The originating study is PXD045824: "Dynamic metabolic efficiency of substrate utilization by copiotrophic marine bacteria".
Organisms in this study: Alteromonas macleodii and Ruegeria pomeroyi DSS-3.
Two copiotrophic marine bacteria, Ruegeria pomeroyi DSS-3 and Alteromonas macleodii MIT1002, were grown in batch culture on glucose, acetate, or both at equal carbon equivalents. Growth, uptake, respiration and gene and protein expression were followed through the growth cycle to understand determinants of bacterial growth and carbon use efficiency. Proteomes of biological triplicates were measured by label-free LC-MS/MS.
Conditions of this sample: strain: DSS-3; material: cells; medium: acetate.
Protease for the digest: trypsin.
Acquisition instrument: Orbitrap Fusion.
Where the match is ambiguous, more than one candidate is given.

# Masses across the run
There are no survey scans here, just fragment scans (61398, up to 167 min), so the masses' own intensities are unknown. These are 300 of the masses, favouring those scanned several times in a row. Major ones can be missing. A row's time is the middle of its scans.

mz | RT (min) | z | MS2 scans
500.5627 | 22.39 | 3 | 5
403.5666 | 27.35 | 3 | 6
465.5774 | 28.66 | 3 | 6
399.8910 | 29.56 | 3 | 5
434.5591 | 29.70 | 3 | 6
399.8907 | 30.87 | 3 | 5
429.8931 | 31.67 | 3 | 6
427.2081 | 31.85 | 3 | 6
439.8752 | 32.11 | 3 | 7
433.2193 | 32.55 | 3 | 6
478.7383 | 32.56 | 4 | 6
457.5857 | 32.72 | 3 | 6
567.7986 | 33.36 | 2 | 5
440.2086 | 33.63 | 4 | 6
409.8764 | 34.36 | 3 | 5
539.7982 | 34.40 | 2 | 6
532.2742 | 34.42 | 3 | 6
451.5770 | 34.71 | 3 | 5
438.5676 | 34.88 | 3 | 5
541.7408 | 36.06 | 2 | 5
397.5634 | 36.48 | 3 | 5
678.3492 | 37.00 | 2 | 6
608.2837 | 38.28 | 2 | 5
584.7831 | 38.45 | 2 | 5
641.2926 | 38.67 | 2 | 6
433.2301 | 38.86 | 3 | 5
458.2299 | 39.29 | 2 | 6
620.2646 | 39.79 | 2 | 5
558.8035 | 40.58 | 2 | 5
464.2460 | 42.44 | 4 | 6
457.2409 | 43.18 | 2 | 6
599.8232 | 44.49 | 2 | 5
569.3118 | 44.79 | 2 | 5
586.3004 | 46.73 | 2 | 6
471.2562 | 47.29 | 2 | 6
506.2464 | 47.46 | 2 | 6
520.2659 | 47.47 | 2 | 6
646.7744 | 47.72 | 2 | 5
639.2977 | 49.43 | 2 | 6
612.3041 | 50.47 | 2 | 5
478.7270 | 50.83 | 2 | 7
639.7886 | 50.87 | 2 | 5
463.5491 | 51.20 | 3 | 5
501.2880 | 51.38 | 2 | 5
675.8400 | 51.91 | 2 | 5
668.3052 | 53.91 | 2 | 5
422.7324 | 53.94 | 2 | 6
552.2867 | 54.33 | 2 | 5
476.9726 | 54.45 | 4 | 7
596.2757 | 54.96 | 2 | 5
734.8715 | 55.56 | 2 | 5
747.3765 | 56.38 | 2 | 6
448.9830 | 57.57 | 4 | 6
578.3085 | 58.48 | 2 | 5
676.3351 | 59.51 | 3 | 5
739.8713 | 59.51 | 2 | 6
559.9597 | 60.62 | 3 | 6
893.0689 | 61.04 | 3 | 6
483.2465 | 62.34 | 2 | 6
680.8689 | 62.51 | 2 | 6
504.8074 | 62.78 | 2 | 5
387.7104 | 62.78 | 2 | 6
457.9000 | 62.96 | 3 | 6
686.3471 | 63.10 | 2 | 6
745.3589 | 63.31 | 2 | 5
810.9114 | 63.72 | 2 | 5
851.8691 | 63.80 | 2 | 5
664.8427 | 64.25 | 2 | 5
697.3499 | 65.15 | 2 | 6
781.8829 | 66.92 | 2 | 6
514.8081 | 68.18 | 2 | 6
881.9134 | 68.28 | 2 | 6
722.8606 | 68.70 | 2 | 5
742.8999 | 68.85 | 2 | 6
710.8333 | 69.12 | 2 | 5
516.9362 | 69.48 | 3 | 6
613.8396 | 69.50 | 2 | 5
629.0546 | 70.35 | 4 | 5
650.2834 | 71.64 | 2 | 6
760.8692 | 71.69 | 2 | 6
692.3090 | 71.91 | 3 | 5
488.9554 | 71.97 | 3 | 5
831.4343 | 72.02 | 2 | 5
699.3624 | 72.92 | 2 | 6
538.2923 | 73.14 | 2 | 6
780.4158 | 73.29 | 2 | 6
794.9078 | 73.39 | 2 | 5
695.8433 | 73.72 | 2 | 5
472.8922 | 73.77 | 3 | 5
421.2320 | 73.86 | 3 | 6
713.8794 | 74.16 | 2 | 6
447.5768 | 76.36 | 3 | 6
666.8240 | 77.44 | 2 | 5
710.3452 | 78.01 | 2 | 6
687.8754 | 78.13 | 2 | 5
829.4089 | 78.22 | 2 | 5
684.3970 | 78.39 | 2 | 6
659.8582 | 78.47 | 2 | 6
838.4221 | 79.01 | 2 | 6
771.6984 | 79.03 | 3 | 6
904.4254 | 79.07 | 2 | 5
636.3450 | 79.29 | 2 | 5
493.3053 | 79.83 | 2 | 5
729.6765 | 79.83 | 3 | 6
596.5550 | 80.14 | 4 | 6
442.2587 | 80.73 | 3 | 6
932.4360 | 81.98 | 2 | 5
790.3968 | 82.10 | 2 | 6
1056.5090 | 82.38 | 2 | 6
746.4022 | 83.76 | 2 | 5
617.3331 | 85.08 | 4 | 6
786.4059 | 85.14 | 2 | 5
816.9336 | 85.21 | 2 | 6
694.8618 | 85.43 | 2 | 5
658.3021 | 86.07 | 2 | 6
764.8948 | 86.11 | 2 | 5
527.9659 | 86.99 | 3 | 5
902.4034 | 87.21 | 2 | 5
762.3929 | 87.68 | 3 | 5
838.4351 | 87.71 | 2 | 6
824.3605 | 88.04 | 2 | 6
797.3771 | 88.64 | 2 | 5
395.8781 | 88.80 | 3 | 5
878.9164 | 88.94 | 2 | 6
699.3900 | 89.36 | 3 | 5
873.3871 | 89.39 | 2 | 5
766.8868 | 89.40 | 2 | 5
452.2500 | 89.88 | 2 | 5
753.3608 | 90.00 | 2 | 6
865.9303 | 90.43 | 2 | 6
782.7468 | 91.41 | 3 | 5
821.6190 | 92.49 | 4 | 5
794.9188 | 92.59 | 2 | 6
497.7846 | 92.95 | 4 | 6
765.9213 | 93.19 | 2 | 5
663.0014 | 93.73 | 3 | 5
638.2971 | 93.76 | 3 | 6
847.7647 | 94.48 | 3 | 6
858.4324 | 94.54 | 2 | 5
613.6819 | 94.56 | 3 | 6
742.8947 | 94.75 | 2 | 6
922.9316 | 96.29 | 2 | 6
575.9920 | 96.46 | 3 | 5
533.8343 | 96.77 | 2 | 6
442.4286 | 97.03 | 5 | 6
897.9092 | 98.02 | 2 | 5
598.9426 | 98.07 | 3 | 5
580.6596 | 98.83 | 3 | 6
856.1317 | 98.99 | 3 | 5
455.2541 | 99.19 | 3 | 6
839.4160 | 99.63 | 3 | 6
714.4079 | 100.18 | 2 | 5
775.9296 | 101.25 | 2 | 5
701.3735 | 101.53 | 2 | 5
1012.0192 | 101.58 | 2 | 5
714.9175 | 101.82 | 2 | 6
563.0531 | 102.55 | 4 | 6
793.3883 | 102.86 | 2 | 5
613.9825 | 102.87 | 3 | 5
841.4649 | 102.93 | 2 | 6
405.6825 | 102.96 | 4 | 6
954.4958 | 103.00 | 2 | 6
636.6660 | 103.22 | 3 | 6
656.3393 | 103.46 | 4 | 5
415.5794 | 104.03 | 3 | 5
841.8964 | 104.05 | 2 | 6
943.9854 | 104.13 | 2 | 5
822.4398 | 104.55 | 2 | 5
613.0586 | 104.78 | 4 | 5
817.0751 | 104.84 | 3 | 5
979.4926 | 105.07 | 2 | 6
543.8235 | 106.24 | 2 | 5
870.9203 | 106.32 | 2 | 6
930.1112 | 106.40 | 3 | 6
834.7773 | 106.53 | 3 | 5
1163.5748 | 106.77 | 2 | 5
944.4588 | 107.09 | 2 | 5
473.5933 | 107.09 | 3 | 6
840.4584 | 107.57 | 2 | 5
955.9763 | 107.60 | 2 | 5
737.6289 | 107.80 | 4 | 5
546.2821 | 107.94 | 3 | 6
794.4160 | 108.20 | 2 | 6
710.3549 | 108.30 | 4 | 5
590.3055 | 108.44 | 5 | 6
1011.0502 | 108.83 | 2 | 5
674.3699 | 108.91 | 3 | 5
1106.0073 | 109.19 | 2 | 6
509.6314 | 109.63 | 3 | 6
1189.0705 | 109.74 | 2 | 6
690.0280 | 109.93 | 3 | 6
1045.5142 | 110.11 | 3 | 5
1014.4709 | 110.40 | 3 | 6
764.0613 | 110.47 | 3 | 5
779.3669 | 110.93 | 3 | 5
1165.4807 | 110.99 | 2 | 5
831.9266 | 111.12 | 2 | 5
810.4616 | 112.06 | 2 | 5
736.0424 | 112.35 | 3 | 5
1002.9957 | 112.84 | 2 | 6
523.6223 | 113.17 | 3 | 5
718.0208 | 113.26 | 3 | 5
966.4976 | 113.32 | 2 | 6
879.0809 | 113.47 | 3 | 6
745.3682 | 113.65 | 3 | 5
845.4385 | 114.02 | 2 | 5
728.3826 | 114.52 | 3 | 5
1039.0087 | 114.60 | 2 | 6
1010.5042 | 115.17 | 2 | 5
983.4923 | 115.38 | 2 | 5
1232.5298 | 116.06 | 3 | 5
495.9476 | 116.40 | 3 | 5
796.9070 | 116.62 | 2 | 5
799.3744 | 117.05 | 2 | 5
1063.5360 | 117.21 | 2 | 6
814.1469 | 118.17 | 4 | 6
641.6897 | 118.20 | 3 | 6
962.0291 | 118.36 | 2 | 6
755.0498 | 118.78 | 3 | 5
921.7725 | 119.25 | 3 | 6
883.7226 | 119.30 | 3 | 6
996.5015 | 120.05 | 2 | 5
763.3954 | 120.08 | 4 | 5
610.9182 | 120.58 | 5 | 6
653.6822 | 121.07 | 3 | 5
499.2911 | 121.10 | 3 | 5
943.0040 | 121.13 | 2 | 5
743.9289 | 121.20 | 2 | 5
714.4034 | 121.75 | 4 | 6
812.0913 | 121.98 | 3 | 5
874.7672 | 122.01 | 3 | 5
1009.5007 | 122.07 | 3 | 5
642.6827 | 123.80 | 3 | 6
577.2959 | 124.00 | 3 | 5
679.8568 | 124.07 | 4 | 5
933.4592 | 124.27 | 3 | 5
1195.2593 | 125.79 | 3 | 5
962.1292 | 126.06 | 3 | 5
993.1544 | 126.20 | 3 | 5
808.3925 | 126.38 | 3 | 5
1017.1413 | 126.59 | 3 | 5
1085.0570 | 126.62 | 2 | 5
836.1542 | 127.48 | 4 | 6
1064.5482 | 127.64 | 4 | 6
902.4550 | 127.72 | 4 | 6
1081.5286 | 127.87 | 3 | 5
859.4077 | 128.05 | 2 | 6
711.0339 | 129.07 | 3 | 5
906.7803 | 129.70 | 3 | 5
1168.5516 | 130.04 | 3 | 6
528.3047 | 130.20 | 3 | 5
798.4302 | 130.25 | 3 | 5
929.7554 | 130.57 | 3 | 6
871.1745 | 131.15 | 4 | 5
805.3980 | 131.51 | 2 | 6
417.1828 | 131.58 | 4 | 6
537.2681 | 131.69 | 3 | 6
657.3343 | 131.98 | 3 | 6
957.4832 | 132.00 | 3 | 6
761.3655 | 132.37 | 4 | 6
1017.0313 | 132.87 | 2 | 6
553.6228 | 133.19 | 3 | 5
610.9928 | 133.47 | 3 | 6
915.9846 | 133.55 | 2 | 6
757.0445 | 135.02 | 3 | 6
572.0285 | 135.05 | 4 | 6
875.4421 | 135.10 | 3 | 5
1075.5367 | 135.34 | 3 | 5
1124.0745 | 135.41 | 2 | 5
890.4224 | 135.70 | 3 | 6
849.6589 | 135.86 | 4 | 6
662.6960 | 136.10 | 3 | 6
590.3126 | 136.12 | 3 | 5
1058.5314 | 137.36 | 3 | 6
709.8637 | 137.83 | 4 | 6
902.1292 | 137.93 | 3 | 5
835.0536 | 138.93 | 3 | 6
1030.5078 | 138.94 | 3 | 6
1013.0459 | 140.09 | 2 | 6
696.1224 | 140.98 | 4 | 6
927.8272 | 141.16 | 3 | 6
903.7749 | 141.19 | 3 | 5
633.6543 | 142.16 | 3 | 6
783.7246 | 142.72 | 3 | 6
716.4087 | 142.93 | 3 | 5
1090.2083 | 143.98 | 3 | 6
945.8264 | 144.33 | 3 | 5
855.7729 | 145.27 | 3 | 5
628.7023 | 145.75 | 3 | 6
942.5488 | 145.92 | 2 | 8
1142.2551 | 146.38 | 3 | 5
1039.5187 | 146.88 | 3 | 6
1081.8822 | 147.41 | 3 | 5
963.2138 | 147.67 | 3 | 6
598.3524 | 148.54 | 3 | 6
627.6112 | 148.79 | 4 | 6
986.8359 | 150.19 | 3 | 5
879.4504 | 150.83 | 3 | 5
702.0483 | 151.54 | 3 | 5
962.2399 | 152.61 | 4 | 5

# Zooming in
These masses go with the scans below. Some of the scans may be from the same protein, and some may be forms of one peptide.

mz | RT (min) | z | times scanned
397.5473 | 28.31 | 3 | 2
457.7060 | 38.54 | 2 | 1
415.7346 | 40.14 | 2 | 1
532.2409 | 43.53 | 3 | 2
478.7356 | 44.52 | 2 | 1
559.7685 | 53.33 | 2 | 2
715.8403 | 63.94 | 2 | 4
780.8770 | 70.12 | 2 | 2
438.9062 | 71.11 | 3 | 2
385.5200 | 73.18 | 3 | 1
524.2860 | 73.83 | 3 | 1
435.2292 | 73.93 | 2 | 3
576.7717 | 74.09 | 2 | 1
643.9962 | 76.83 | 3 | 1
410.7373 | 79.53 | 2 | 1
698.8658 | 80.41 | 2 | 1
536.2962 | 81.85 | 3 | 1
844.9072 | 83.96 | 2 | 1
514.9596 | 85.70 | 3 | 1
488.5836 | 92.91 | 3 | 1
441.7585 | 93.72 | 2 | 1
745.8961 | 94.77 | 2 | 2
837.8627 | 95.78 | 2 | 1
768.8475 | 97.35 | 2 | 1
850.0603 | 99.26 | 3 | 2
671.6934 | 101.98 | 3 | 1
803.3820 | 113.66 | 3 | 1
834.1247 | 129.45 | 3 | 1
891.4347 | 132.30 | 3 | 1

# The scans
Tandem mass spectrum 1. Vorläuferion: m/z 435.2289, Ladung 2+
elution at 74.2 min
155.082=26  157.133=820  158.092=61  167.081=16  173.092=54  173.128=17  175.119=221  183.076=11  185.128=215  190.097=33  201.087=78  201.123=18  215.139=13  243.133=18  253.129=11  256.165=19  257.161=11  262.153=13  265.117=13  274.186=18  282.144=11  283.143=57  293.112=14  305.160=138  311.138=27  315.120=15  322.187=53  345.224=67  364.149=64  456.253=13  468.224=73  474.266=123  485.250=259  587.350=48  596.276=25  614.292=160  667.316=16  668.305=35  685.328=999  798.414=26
Identified fragments: 175.119 [y1], 322.187 [y2], 485.250 [y3], 614.292 [y4], 685.328 [y5], 798.414 [y6], 185.128 [b2], 256.165 [b3], 158.092 [y1-NH3], 305.160 [y2-NH3], 468.224 [y3-NH3], 596.276 [y4-H2O], 667.316 [y5-H2O], 668.305 [y5-NH3], 157.133 [a2], 173.092 [internal AE-CO], 183.076 [internal AE-H2O], 201.087 [internal AE], 265.117 [internal EY-CO], 283.143 [internal YF-CO], 293.112 [internal EY], 311.138 [internal YF], 364.149 [internal AEY]
Possible identities:
- AIAEYFR, probability 99%

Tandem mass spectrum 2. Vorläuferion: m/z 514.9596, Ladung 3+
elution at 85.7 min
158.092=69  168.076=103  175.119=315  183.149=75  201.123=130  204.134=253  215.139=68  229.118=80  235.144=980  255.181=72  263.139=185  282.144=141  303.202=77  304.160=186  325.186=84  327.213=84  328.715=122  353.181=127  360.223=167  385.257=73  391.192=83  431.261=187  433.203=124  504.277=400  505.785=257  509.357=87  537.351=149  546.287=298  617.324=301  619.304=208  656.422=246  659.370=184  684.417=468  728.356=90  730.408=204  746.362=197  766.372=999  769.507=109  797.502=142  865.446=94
Identified fragments: 204.134 [y2], 303.202 [y3], 360.223 [y4], 431.261 [y5], 617.324 [y7], 746.362 [y8], 327.213 [b3], 537.351 [b5], 684.417 [b6], 797.502 [b7], 728.356 [y8-H2O], 509.357 [a5], 656.422 [a6], 769.507 [a7]
Possible identities:
- LGRPLFLEGEAGVGK, probability 99%
Looks chimeric with: YVFDLSER [z=2] - 175.119 [y1], 263.139 [b2], 304.160 [y2], 391.192 [y3], 504.277 [y4], 619.304 [y5], 766.372 [y6]

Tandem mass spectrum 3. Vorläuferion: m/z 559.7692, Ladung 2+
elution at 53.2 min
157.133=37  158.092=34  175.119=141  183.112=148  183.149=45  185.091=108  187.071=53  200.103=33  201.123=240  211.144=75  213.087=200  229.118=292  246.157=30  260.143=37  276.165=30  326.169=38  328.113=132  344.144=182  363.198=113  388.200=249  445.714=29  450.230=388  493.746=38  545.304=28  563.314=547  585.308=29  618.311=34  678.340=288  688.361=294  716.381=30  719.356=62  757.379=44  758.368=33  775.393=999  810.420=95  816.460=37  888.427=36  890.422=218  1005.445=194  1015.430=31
Identified fragments: 175.119 [y1], 276.165 [y2], 363.198 [y3], 450.230 [y4], 563.314 [y5], 678.340 [y6], 775.393 [y7], 388.200 [y7++], 890.422 [y8], 445.714 [y8++], 1005.445 [y9], 229.118 [b2], 344.144 [b3], 158.092 [y1-NH3], 545.304 [y5-H2O], 757.379 [y7-H2O], 758.368 [y7-NH3], 201.123 [a2], 185.091 [internal DP-CO], 213.087 [internal DP], 326.169 [internal PDL], 328.113 [internal DDP]
Possible identities:
- LDDPDLSSTR, probability 99%

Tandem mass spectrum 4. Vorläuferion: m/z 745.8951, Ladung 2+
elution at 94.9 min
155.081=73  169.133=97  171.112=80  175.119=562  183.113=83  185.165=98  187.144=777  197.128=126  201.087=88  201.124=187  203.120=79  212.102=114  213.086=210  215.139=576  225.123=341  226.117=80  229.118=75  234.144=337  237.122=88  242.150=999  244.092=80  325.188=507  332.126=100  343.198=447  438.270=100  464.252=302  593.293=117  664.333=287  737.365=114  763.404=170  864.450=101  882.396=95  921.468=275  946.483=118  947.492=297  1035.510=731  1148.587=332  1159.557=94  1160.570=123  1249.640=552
Identified fragments: 234.144 [y2], 464.252 [y4], 593.293 [y5], 664.333 [y6], 763.404 [y7], 864.450 [y8], 921.468 [y9], 1035.510 [y10], 1148.587 [y11], 1249.640 [y12], 242.150 [b2], 343.198 [b3], 225.123 [b2-NH3], 325.188 [b3-H2O], 438.270 [b4-H2O], 171.112 [internal VA], 183.113 [internal TV-H2O], 187.144 [internal TI-CO], 197.128 [internal TI-H2O], 201.087 [internal AE], 201.124 [internal TV], 215.139 [internal TI], 332.126 [internal AEM]
Possible identities:
- LQTINGTVAEMVSK, probability 99%

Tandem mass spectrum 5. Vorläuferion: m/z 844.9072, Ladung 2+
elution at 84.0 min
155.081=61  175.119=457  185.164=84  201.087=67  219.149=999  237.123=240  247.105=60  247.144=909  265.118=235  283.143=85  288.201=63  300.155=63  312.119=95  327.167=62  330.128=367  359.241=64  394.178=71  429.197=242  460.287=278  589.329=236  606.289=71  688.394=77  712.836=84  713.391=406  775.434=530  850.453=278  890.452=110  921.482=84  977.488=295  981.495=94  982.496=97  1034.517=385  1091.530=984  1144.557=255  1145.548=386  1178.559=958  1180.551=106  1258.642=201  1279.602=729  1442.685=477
Identified fragments: 175.119 [y1], 288.201 [y2], 359.241 [y3], 460.287 [y4], 589.329 [y5], 688.394 [y6], 775.434 [y7], 890.452 [y8], 977.488 [y9], 1034.517 [y10], 1091.530 [y11], 1178.559 [y12], 1279.602 [y13], 1442.685 [y14], 247.144 [b2], 712.836 [y14-H2O++], 219.149 [a2], 237.123 [internal YT-CO], 247.105 [internal YT-H2O], 265.118 [internal YT]
Possible identities:
- VFYTSGGSDSVETALR, probability 99%
Looks chimeric with: EAEVIYMHPLVNDR [z=2] - 201.087 [b2], 330.128 [b3], 429.197 [b4], 713.391 [y6], 850.453 [y7], 981.495 [y8], 1144.557 [y9]

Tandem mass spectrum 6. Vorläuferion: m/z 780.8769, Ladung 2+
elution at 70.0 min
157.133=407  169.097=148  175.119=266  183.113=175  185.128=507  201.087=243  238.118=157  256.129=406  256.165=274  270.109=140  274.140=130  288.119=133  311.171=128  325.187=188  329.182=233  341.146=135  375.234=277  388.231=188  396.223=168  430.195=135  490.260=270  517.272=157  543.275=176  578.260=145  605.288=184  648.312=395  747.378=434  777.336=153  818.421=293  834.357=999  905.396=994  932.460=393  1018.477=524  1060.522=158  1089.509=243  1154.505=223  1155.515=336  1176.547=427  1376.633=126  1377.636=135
Identified fragments: 175.119 [y1], 375.234 [y3], 490.260 [y4], 605.288 [y5], 777.336 [y7], 834.357 [y8], 905.396 [y9], 1018.477 [y10], 1089.509 [y11], 1176.547 [y12], 1376.633 [y14], 185.128 [b2], 256.165 [b3], 543.275 [b6], 157.133 [a2], 201.087 [internal AE], 270.109 [internal AES-H2O], 288.119 [internal AES], 1377.636 [y14 iso1]
Possible identities:
- AIAESALAGGDDDISR, probability 99%
Looks chimeric with: LSADDQNAVMEAAAR [z=2] - 388.231 [y4], 517.272 [y5], 648.312 [y6], 747.378 [y7], 818.421 [y8], 932.460 [y9], 1060.522 [y10]

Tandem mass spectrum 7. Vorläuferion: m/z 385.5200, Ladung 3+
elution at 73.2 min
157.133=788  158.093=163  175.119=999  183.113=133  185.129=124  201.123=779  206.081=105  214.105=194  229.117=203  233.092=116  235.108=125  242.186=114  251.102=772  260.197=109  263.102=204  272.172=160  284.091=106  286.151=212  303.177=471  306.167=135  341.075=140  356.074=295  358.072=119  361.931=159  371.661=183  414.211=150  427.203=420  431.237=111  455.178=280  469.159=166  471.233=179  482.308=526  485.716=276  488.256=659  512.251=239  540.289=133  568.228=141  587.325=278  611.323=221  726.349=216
Identified fragments: none made
Possible identities: none found

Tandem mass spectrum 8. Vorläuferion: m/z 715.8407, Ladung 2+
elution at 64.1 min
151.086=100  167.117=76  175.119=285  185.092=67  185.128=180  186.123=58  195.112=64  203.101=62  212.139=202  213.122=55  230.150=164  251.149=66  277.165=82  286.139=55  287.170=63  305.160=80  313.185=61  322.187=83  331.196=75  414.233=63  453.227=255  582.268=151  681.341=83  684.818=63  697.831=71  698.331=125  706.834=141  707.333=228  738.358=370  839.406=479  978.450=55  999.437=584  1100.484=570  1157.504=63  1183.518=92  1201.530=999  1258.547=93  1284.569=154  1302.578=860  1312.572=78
Identified fragments: none made
Possible identities: none found

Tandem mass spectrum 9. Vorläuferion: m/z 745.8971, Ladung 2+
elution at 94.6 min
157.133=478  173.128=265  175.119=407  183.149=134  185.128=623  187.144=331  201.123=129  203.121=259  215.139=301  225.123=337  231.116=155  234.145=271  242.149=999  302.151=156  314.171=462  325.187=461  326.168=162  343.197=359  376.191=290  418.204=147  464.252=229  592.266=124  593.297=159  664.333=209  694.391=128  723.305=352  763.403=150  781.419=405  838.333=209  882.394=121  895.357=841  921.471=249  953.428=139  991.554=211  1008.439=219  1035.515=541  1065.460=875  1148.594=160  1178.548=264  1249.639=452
Same precursor as scan 4 and at about the same time. Shared peaks include that scan's y4, y5, y6, y7, y9, y10, y11 and y12.
Identified fragments: 234.145 [y2], 464.252 [y4], 593.297 [y5], 664.333 [y6], 763.403 [y7], 921.471 [y9], 1035.515 [y10], 1148.594 [y11], 1249.639 [y12], 242.149 [b2], 343.197 [b3], 225.123 [b2-NH3], 325.187 [b3-H2O], 326.168 [b3-NH3]
Possible identities:
- LQTINGTVAEMVSK, probability 99%
Looks chimeric with: ALELGLGDMTDSNR [z=2] - 175.119 [y1], 185.128 [b2], 314.171 [b3], 376.191 [y3], 592.266 [y5], 723.305 [y6], 838.333 [y7], 895.357 [y8], 1008.439 [y9], 1065.460 [y10], 1178.548 [y11]

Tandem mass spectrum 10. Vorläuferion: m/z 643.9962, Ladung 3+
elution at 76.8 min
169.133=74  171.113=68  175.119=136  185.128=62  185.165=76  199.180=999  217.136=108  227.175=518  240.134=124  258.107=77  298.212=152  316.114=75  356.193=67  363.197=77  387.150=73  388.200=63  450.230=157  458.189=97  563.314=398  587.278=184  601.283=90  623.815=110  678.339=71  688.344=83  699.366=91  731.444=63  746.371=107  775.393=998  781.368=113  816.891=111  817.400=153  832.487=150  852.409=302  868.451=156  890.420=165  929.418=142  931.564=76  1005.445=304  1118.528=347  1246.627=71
Relative to scan 3, the neutral mass is about 811.44 Da heavier. The peaks in common include that scan's y3, y4, y5, y6, y7, y7++, y8 and y9.
Identified fragments: 175.119 [y1], 363.197 [y3], 450.230 [y4], 563.314 [y5], 678.339 [y6], 775.393 [y7], 388.200 [y7++], 890.420 [y8], 1005.445 [y9], 1118.528 [y10], 1246.627 [y11], 623.815 [y11++], 781.368 [y14++], 816.891 [y15++], 852.409 [y16++], 227.175 [b2], 298.212 [b3], 199.180 [a2], 185.128 [internal LA], 258.107 [internal AAD], 316.114 [internal ADE], 387.150 [internal AADE], 601.283 [internal PDLSST]
Possible identities:
- LLAAADEKLDDPDLSSTR, probability 99%

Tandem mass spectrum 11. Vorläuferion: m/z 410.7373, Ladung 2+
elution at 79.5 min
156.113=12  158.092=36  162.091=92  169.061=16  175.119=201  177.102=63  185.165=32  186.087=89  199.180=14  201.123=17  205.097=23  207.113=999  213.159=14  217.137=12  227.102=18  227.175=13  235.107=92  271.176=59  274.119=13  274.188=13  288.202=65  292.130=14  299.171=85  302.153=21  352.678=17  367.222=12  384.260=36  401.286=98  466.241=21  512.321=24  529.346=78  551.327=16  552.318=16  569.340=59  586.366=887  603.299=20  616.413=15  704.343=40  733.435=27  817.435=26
Identified fragments: 175.119 [y1], 288.202 [y2], 401.286 [y3], 529.346 [y4], 586.366 [y5], 733.435 [y6], 367.222 [y6++], 235.107 [b2], 292.130 [b3], 158.092 [y1-NH3], 271.176 [y2-NH3], 384.260 [y3-NH3], 512.321 [y4-NH3], 569.340 [y5-NH3], 274.119 [b3-H2O], 207.113 [a2], 177.102 [internal FG-CO], 186.087 [internal GQ], 199.180 [internal LL-CO], 205.097 [internal FG], 227.175 [internal LL], 299.171 [internal GQL]
Possible identities:
- SFGQLLR, probability 99%

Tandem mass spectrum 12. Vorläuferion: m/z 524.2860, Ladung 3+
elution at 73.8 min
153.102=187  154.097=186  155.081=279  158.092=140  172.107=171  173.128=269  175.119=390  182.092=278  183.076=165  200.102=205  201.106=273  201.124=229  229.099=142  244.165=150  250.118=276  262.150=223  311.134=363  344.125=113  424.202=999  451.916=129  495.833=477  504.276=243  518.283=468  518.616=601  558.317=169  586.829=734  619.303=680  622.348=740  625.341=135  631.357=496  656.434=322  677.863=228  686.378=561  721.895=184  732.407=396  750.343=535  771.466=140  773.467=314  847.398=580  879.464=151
Identified fragments: 175.119 [y1], 773.467 [y7], 558.317 [y10++], 586.829 [y11++], 622.348 [y12++], 686.378 [y13++], 721.895 [y14++], 200.102 [b2], 158.092 [y1-NH3], 677.863 [y13-NH3++], 182.092 [b2-H2O], 183.076 [b2-NH3], 311.134 [b3-NH3], 172.107 [a2], 518.283 [p-H2O+++], 518.616 [p-H2O+++ iso1]
Possible identities:
- QAQAGGERPALFLGR, probability 99%
Looks chimeric with: LSPMDLESR [z=2] - 201.124 [b2], 262.150 [y2], 504.276 [y4], 619.303 [y5], 750.343 [y6], 847.398 [y7]

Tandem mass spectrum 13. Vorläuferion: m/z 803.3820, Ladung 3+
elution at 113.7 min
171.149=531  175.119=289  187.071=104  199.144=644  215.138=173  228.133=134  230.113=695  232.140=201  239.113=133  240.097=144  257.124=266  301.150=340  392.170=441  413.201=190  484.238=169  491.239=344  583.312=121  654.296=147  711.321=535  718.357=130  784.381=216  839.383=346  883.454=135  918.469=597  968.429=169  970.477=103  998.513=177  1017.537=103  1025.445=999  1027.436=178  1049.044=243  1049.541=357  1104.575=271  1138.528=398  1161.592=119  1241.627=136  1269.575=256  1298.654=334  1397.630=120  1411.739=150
Identified fragments: 175.119 [y1], 232.140 [y2], 392.170 [y3], 491.239 [y4], 654.296 [y5], 711.321 [y6], 839.383 [y7], 968.429 [y8], 1025.445 [y9], 1138.528 [y10], 1269.575 [y11], 1397.630 [y12], 230.113 [b2], 301.150 [b3], 784.381 [b8], 883.454 [b9], 187.071 [internal DA], 228.133 [internal VQ], 257.124 [internal QQ], 413.201 [internal PSID], 484.238 [internal PSIDA]
Possible identities:
- TQAPSIDAVQQMLGEQGYVC(cam)GR, probability 99%
Looks chimeric with: VVITGAGTINALGHSVPETLTAMR [z=3] - 199.144 [b2], 918.469 [y8], 1017.537 [y9], 1104.575 [y10], 1241.627 [y11], 1298.654 [y12], 1411.739 [y13]

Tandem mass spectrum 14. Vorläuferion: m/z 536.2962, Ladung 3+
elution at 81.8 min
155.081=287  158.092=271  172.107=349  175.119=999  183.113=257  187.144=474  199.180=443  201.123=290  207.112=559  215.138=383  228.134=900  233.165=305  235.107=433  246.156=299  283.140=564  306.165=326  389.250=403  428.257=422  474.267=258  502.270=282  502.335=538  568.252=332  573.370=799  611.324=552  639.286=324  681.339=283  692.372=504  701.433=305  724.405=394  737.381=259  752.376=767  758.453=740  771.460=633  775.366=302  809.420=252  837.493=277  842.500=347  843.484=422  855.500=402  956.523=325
Identified fragments: 175.119 [y1], 389.250 [y3], 502.335 [y4], 573.370 [y5], 701.433 [y6], 758.453 [y7], 855.500 [y8], 428.257 [y8++], 568.252 [b5], 681.339 [b6], 752.376 [b7], 158.092 [y1-NH3], 837.493 [y8-H2O], 283.140 [internal PGQ]
Possible identities:
- IMHGELAPGQALTLR, probability 99%

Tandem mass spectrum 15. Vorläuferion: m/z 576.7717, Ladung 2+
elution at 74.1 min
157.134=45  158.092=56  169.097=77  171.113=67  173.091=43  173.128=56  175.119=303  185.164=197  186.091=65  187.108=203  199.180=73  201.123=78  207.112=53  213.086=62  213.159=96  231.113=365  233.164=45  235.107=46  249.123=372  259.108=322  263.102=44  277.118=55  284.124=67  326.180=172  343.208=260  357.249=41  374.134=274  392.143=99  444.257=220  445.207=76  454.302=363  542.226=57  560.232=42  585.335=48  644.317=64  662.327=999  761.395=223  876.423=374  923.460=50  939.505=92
Identified fragments: 175.119 [y1], 343.208 [y3], 444.257 [y4], 662.327 [y6], 761.395 [y7], 876.423 [y8], 277.118 [b2], 392.143 [b3], 158.092 [y1-NH3], 326.180 [y3-NH3], 644.317 [y6-H2O], 259.108 [b2-H2O], 374.134 [b3-H2O], 560.232 [b5-H2O], 249.123 [a2], 169.097 [internal PA], 187.108 [internal VS], 235.107 [internal FD-CO], 263.102 [internal FD]
Possible identities:
- EFDVSMTPAR, probability 99%

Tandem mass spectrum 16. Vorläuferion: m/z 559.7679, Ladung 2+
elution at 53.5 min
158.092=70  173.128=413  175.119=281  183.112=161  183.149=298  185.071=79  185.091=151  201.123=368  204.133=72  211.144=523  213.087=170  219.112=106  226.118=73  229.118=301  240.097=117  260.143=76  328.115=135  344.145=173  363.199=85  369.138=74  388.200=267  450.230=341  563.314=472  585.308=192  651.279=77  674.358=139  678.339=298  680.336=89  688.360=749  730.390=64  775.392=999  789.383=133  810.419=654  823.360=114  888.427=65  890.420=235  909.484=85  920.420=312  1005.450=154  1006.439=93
Same precursor as scan 3 and at about the same time. Shared peaks include that scan's y3, y4, y5, y6, y7, y7++, y8 and y9.
Identified fragments: 175.119 [y1], 363.199 [y3], 450.230 [y4], 563.314 [y5], 678.339 [y6], 775.392 [y7], 388.200 [y7++], 890.420 [y8], 1005.450 [y9], 229.118 [b2], 344.145 [b3], 158.092 [y1-NH3], 201.123 [a2], 185.091 [internal DP-CO], 213.087 [internal DP], 328.115 [internal DDP]
Possible identities:
- LDDPDLSSTR, probability 99%

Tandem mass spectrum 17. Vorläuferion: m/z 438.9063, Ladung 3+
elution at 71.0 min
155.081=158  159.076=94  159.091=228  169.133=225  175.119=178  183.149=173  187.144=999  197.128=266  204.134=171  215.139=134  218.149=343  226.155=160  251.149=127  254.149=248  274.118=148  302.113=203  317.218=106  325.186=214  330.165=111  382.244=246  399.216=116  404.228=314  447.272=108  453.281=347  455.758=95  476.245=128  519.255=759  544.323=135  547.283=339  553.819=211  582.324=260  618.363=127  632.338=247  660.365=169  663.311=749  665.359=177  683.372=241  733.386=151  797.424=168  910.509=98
Identified fragments: 218.149 [y2], 404.228 [y3], 519.255 [y4], 632.338 [y5], 733.386 [y6], 226.155 [b2], 382.244 [b4], 453.281 [b5], 582.324 [b6], 683.372 [b7], 665.359 [b7-H2O], 254.149 [internal PGV], 325.186 [internal PGVA], 330.165 [internal TID], 159.091 [immonium W]
Possible identities:
- KPGVAETIDWAK, probability 99%
Looks chimeric with: LPPVIHIAGTNGK [z=3] - 204.134 [y2], 476.245 [y5], 547.283 [y6], 660.365 [y7], 797.424 [y8], 910.509 [y9]

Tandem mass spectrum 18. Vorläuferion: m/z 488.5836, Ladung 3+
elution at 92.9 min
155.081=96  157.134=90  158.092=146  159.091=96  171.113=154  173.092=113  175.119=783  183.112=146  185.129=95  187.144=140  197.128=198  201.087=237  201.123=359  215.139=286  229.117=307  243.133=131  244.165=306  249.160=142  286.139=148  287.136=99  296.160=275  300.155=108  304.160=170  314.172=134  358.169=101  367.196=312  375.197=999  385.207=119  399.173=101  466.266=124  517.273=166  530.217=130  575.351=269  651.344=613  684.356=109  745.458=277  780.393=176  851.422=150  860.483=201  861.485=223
Identified fragments: 175.119 [y1], 304.160 [y2], 375.197 [y3], 651.344 [y5], 780.393 [y6], 851.422 [y7], 243.133 [b2], 314.172 [b3], 385.207 [b4], 684.356 [b7], 158.092 [y1-NH3], 287.136 [y2-NH3], 358.169 [y3-NH3], 296.160 [b3-H2O], 367.196 [b4-H2O], 466.266 [b5-H2O], 215.139 [a2], 157.134 [internal LA-CO], 171.113 [internal AV], 173.092 [internal EA-CO], 185.129 [internal LA], 201.087 [internal EA], 201.123 [internal VE-CO], 229.117 [internal VE], 300.155 [internal AVE]
Possible identities:
- ELAAVEAEYLAER, probability 99%

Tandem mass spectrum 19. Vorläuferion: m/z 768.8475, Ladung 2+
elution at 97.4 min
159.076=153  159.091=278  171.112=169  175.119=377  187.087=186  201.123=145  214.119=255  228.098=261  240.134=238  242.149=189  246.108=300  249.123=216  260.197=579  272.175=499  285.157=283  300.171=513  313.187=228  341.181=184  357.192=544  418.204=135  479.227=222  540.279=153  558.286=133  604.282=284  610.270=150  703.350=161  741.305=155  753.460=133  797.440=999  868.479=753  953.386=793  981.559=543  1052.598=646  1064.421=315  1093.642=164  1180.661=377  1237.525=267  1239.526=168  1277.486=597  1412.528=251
Identified fragments: 479.227 [y4], 610.270 [y5], 741.305 [y6], 953.386 [y8], 1237.525 [y11], 300.171 [b2], 357.192 [b3], 201.123 [y2-NH3], 1064.421 [y9-NH3], 272.175 [a2], 285.157 [internal GVQ], 159.091 [immonium W]
Possible identities:
- LWGVQPDMMC(cam)TAK, probability 90%

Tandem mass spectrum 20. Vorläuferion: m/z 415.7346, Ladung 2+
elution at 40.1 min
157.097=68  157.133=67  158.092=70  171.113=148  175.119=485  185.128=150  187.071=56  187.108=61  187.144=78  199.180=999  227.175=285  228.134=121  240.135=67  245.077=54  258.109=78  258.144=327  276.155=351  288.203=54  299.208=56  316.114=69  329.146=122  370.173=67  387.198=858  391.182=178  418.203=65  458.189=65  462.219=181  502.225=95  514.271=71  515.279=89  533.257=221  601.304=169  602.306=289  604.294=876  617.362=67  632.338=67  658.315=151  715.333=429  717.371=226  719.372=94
Identified fragments: 276.155 [y2], 391.182 [y3], 462.219 [y4], 533.257 [y5], 604.294 [y6], 717.371 [y7], 227.175 [b2], 258.144 [y2-H2O], 199.180 [a2], 157.133 [internal LA-CO], 185.128 [internal LA], 187.071 [internal AD], 245.077 [internal DE], 258.109 [internal AAD], 316.114 [internal ADE], 329.146 [internal AAAD]
Possible identities:
- LLAAADEK, probability 99%

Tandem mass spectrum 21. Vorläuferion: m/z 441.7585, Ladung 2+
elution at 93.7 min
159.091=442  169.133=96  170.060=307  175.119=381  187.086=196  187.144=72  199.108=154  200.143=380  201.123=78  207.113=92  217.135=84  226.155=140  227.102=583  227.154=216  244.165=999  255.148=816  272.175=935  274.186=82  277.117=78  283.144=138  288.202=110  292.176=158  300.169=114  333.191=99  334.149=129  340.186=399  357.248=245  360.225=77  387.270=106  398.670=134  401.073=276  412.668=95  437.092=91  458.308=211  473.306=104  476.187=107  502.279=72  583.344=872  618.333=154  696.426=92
Identified fragments: 244.165 [y2], 357.248 [y3], 583.344 [y5], 292.176 [y5++], 696.426 [y6], 300.169 [b2], 226.155 [y2-H2O], 272.175 [a2], 340.186 [internal LPE], 159.091 [immonium W]
Possible identities:
- WLPELPK, probability 99%

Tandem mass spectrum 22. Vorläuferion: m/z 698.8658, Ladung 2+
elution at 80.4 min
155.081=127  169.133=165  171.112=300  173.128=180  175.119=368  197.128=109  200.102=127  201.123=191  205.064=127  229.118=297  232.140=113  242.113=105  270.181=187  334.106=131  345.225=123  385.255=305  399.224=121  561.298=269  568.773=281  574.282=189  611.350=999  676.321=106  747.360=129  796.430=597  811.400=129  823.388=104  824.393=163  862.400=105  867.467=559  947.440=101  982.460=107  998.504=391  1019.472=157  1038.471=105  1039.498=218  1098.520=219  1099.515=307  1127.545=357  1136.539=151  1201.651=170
Identified fragments: 175.119 [y1], 385.255 [y3], 611.350 [y5], 796.430 [y7], 867.467 [y8], 998.504 [y9], 1127.545 [y10], 171.112 [b2], 270.181 [b3], 399.224 [b4], 201.123 [internal VE-CO], 229.118 [internal VE]
Possible identities:
- GIVEMAGQPEPLR, probability 99%

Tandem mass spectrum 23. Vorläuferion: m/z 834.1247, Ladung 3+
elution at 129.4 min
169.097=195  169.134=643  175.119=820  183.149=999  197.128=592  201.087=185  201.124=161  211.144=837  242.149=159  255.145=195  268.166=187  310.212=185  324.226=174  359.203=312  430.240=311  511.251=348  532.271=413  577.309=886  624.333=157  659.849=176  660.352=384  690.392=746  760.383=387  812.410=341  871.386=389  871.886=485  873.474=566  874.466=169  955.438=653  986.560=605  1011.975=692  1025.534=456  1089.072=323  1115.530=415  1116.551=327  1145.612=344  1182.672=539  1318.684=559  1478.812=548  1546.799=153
Identified fragments: 175.119 [y1], 532.271 [y4], 760.383 [y6], 873.474 [y7], 986.560 [y8], 1182.672 [y10], 1478.812 [y14], 1089.072 [y20++], 1145.612 [y21++], 211.144 [b2], 324.226 [b3], 624.333 [b12++], 1318.684 [b13], 659.849 [b13++], 183.149 [a2], 169.097 [internal PA], 169.134 [internal PV-CO], 197.128 [internal PV], 242.149 [internal LQ], 268.166 [internal APV], 310.212 [internal PVL]
Possible identities:
- PLLQAMRPDPAGAPVLLIDELDR, probability 90%

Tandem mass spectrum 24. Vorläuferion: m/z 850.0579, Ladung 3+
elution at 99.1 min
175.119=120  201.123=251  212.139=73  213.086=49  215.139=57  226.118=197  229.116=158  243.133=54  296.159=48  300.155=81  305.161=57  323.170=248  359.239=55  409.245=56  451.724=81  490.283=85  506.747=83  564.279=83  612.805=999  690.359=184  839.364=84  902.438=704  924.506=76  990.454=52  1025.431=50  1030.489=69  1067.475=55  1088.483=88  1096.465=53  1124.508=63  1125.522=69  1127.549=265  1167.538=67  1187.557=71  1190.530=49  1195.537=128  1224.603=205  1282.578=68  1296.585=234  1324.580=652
Identified fragments: 175.119 [y1], 359.239 [y3], 490.283 [y4], 690.359 [y6], 902.438 [y8], 451.724 [y8++], 1030.489 [y9], 1127.549 [y10], 564.279 [y10++], 1224.603 [y11], 612.805 [y11++], 229.116 [b2], 300.155 [b3], 1067.475 [b9], 1124.508 [b10], 1195.537 [b11], 1324.580 [b12], 506.747 [y9-H2O++], 201.123 [a2], 1167.538 [a11], 1296.585 [a12], 213.086 [internal PD], 226.118 [internal PQ], 323.170 [internal PPQ]
Possible identities:
- DLAADDRYFGAEPPQPDAEMLAR, probability 90%

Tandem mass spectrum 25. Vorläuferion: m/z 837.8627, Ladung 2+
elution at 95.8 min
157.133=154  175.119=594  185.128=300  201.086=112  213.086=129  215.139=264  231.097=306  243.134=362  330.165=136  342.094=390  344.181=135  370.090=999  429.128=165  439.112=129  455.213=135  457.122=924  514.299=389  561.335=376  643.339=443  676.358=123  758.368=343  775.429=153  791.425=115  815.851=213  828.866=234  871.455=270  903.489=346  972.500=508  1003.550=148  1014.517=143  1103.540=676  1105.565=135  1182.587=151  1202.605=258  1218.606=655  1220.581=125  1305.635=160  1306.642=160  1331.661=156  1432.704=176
Identified fragments: none made
Possible identities: none found

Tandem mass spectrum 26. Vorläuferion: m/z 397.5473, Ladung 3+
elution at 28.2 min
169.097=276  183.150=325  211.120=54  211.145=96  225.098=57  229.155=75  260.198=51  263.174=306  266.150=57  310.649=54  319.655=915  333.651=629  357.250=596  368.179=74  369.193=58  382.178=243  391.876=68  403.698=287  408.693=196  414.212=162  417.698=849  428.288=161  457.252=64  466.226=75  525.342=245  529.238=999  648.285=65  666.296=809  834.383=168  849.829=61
Identified fragments: 260.198 [y2], 357.250 [y3], 428.288 [y4], 525.342 [y5], 263.174 [y5++], 414.212 [b4], 529.238 [b5], 666.296 [b6], 333.651 [b6++], 382.178 [b7++], 834.383 [b8], 417.698 [b8++], 466.226 [b9++], 211.120 [b2-NH3], 648.285 [b6-H2O], 408.693 [b8-H2O++], 391.876 [p-NH3+++], 169.097 [internal PA], 183.150 [internal PL-CO], 211.145 [internal PL], 266.150 [internal PAP]
Possible identities:
- ARGEDHPAPLK, probability 99%

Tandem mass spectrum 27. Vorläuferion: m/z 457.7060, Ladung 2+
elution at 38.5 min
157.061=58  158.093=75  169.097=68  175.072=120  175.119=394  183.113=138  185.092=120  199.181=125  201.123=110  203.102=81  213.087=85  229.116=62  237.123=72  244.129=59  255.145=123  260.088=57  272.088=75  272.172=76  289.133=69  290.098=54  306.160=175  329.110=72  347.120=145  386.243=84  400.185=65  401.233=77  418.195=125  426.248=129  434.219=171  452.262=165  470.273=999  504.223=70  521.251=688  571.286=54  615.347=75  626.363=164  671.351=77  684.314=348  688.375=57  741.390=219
Identified fragments: 175.119 [y1], 306.160 [y2], 434.219 [y3], 521.251 [y4], 684.314 [y5], 158.093 [y1-NH3], 289.133 [y2-NH3], 504.223 [y4-NH3], 213.087 [b2-H2O], 203.102 [a2]
Possible identities:
- ETYSQMR, probability 99%
Looks chimeric with: SSDGVPTPR [z=2] - 175.072 [b2], 272.172 [y2], 290.098 [b3], 347.120 [b4], 470.273 [y4], 626.363 [y6], 741.390 [y7]

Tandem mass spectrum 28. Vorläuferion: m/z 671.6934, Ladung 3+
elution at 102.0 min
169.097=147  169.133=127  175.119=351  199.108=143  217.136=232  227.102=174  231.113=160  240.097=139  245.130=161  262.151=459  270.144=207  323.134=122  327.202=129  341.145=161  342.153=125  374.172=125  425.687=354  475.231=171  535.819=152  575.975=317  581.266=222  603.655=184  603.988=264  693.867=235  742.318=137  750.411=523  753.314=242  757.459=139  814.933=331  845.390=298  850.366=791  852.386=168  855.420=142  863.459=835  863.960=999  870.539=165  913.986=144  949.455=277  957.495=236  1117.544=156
Identified fragments: 175.119 [y1], 535.819 [y9++], 693.867 [y12++], 750.411 [y13++], 814.933 [y14++], 863.459 [y15++], 575.975 [y15+++], 913.986 [y16++], 957.495 [y17++], 169.097 [b2-H2O], 270.144 [b3-H2O], 863.960 [y15++ iso1]
Possible identities:
- VSTPELNSDRIEELAALR, probability 90%
Looks chimeric with: FGHFIDGAFTAPGDGFDSR [z=3] - 262.151 [y2], 342.153 [b3], 581.266 [y5], 753.314 [y7], 845.390 [b8], 850.366 [y8]

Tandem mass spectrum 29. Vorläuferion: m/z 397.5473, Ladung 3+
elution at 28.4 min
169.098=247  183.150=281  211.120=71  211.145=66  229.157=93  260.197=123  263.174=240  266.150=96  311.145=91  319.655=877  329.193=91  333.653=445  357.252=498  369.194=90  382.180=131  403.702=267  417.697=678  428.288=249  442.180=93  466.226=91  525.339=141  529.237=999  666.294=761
Same precursor as scan 26 and at about the same time. Recurring here: that scan's b7++, b8++, b9++, y2, y3, y4, y5 and y5++.
Identified fragments: 260.197 [y2], 357.252 [y3], 428.288 [y4], 525.339 [y5], 263.174 [y5++], 529.237 [b5], 666.294 [b6], 333.653 [b6++], 382.180 [b7++], 417.697 [b8++], 466.226 [b9++], 211.120 [b2-NH3], 169.098 [internal PA], 183.150 [internal PL-CO], 211.145 [internal PL], 266.150 [internal PAP]
Possible identities:
- ARGEDHPAPLK, probability 99%

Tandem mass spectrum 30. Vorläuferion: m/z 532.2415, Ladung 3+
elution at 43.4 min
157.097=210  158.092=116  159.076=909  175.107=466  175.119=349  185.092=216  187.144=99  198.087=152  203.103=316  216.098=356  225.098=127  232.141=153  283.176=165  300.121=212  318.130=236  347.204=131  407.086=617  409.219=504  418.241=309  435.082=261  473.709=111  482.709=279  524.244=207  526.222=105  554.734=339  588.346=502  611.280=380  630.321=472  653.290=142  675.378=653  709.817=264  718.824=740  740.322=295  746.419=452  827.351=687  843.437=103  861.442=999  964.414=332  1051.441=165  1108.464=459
Identified fragments: 175.119 [y1], 409.219 [y3], 524.244 [y4], 653.290 [y5], 740.322 [y6], 827.351 [y7], 964.414 [y8], 482.709 [y8++], 1051.441 [y9], 526.222 [y9++], 1108.464 [y10], 554.734 [y10++], 611.280 [y11++], 718.824 [y14++], 159.076 [b2], 216.098 [b3], 158.092 [y1-NH3], 473.709 [y8-H2O++], 709.817 [y14-H2O++], 198.087 [b3-H2O], 225.098 [internal SH]
Possible identities:
- SAGGTLGSHSSEDAYR, probability 99%

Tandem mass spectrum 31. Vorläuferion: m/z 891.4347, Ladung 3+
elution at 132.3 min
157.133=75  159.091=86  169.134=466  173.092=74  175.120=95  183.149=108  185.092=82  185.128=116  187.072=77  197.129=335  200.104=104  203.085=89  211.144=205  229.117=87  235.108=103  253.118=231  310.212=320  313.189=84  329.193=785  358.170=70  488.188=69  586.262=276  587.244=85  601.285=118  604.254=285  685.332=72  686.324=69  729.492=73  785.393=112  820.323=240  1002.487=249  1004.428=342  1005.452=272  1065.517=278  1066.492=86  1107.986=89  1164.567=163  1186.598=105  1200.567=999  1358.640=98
Identified fragments: 175.120 [y1], 329.193 [y3], 604.254 [y5], 820.323 [y7], 1004.428 [y9], 1200.567 [y11], 1358.640 [y13], 187.072 [b2], 1002.487 [b10], 1186.598 [b12], 586.262 [b6-H2O], 587.244 [b6-NH3], 685.332 [b7-H2O], 686.324 [b7-NH3], 785.393 [b8-NH3], 157.133 [internal AL-CO], 169.134 [internal PV-CO], 173.092 [internal AT], 185.128 [internal AL], 197.129 [internal PV], 200.104 [internal AQ], 229.117 [internal VE], 310.212 [internal PVL], 313.189 [internal NVV], 358.170 [internal AQGT]
Possible identities:
- EGFGNVVVEALAQGTPVLATDC(cam)DGPR, probability 90%

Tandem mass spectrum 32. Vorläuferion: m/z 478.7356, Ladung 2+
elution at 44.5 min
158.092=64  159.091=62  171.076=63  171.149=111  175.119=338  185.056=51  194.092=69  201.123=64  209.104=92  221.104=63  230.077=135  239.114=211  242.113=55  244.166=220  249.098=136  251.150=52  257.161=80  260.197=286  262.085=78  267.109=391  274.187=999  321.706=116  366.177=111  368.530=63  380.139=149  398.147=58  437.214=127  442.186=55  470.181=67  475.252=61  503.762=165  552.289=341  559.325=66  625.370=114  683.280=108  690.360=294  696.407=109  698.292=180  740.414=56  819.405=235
Identified fragments: 175.119 [y1], 274.187 [y2], 559.325 [y5], 690.360 [y6], 819.405 [y7], 267.109 [b2], 398.147 [b3], 683.280 [b6], 158.092 [y1-NH3], 257.161 [y2-NH3], 249.098 [b2-H2O], 380.139 [b3-H2O], 239.114 [a2]
Possible identities:
- HEMIGDVR, probability 99%

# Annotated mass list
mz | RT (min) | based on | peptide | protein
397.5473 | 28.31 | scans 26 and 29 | ARGEDHPAPLK | Lipoprotein, putative (Q5LTU2)
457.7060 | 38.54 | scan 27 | ETYSQMR | Lipoprotein, putative (Q5LTU2)
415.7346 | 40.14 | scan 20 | LLAAADEK | Lipoprotein, putative (Q5LTU2)
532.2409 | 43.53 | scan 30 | SAGGTLGSHSSEDAYR | Lipoprotein, putative (Q5LTU2)
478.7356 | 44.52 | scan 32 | HEMIGDVR | Aminotransferase, class III (Q5LKM9)
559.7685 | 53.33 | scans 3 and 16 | LDDPDLSSTR | Lipoprotein, putative (Q5LTU2)
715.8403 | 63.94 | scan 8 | no label | -
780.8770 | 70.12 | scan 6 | AIAESALAGGDDDISR | Lipoprotein, putative (Q5LTU2)
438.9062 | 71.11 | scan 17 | KPGVAETIDWAK | AAA+ ATPase domain-containing protein (Q5LQ50)
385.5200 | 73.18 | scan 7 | no label | -
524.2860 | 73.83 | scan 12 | QAQAGGERPALFLGR | AMP-binding enzyme (Q5LUN9)
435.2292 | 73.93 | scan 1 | AIAEYFR | Lipoprotein, putative (Q5LTU2)
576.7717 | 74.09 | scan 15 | EFDVSMTPAR | Transcriptional regulator, GntR family (Q5LME2)
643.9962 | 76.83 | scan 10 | LLAAADEKLDDPDLSSTR | Lipoprotein, putative (Q5LTU2)
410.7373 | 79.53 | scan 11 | SFGQLLR | Lipoprotein, putative (Q5LTU2)
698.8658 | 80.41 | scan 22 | GIVEMAGQPEPLR | Glycosyl transferase, group 1 family protein (Q5LT81)
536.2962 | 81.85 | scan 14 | IMHGELAPGQALTLR | Transcriptional regulator, GntR family (Q5LME2)
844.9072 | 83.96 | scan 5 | VFYTSGGSDSVETALR | Aminotransferase, class III (Q5LKM9)
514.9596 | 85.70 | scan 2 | LGRPLFLEGEAGVGK | AAA+ ATPase domain-containing protein (Q5LQ50)
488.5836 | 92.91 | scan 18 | ELAAVEAEYLAER | Lipoprotein, putative (Q5LTU2)
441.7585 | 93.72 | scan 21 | WLPELPK | AMP-binding enzyme (Q5LUN9)
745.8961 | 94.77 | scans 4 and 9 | LQTINGTVAEMVSK | Transcriptional regulator, GntR family (Q5LME2)
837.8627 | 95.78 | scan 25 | no label | -
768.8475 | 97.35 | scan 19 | LWGVQPDMMC(cam)TAK | Aminotransferase, class III (Q5LKM9)
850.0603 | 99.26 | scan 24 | DLAADDRYFGAEPPQPDAEMLAR | Lipoprotein, putative (Q5LTU2)
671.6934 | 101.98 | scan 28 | VSTPELNSDRIEELAALR | Transcriptional regulator, GntR family (Q5LME2)
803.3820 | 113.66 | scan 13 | TQAPSIDAVQQMLGEQGYVC(cam)GR | AAA+ ATPase domain-containing protein (Q5LQ50)
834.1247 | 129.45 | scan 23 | PLLQAMRPDPAGAPVLLIDELDR | AAA+ ATPase domain-containing protein (Q5LQ50)
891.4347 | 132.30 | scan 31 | EGFGNVVVEALAQGTPVLATDC(cam)DGPR | Glycosyl transferase, group 1 family protein (Q5LT81)

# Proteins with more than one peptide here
- Scans 1, 3, 6, 10, 11, 16, 18, 20, 24, 26, 27, 29 and 30: 11 peptides of Lipoprotein, putative (SPO1320, Q5LTU2). These scans cover residues 31-60, 395-407, 458-498, 509-524, 545-555 and 653-659 of its 687 residues.
- Scans 2, 13, 17 and 23: 4 peptides of AAA+ ATPase domain-containing protein (SPO2646, Q5LQ50). These scans cover residues 2-23, 35-49, 119-141 and 240-251 of its 302 residues.
- Scans 4, 9, 14, 15 and 28: 4 peptides of Transcriptional regulator, GntR family (SPO3621, Q5LME2). These scans cover residues 25-39, 44-53, 73-90 and 113-126 of its 215 residues.
- Scans 5, 19 and 32: 3 peptides of Aminotransferase, class III (SPOA0352, Q5LKM9). These scans cover residues 112-127, 275-287 and 369-376 of its 451 residues.
- Scans 12 and 21: 2 peptides of AMP-binding enzyme (SPO1014, Q5LUN9). These scans cover residues 10-24 and 477-483 of its 502 residues.
- Scans 22 and 31: 2 peptides of Glycosyl transferase, group 1 family protein (SPO1533, Q5LT81). These scans cover residues 284-309 and 333-345 of its 380 residues.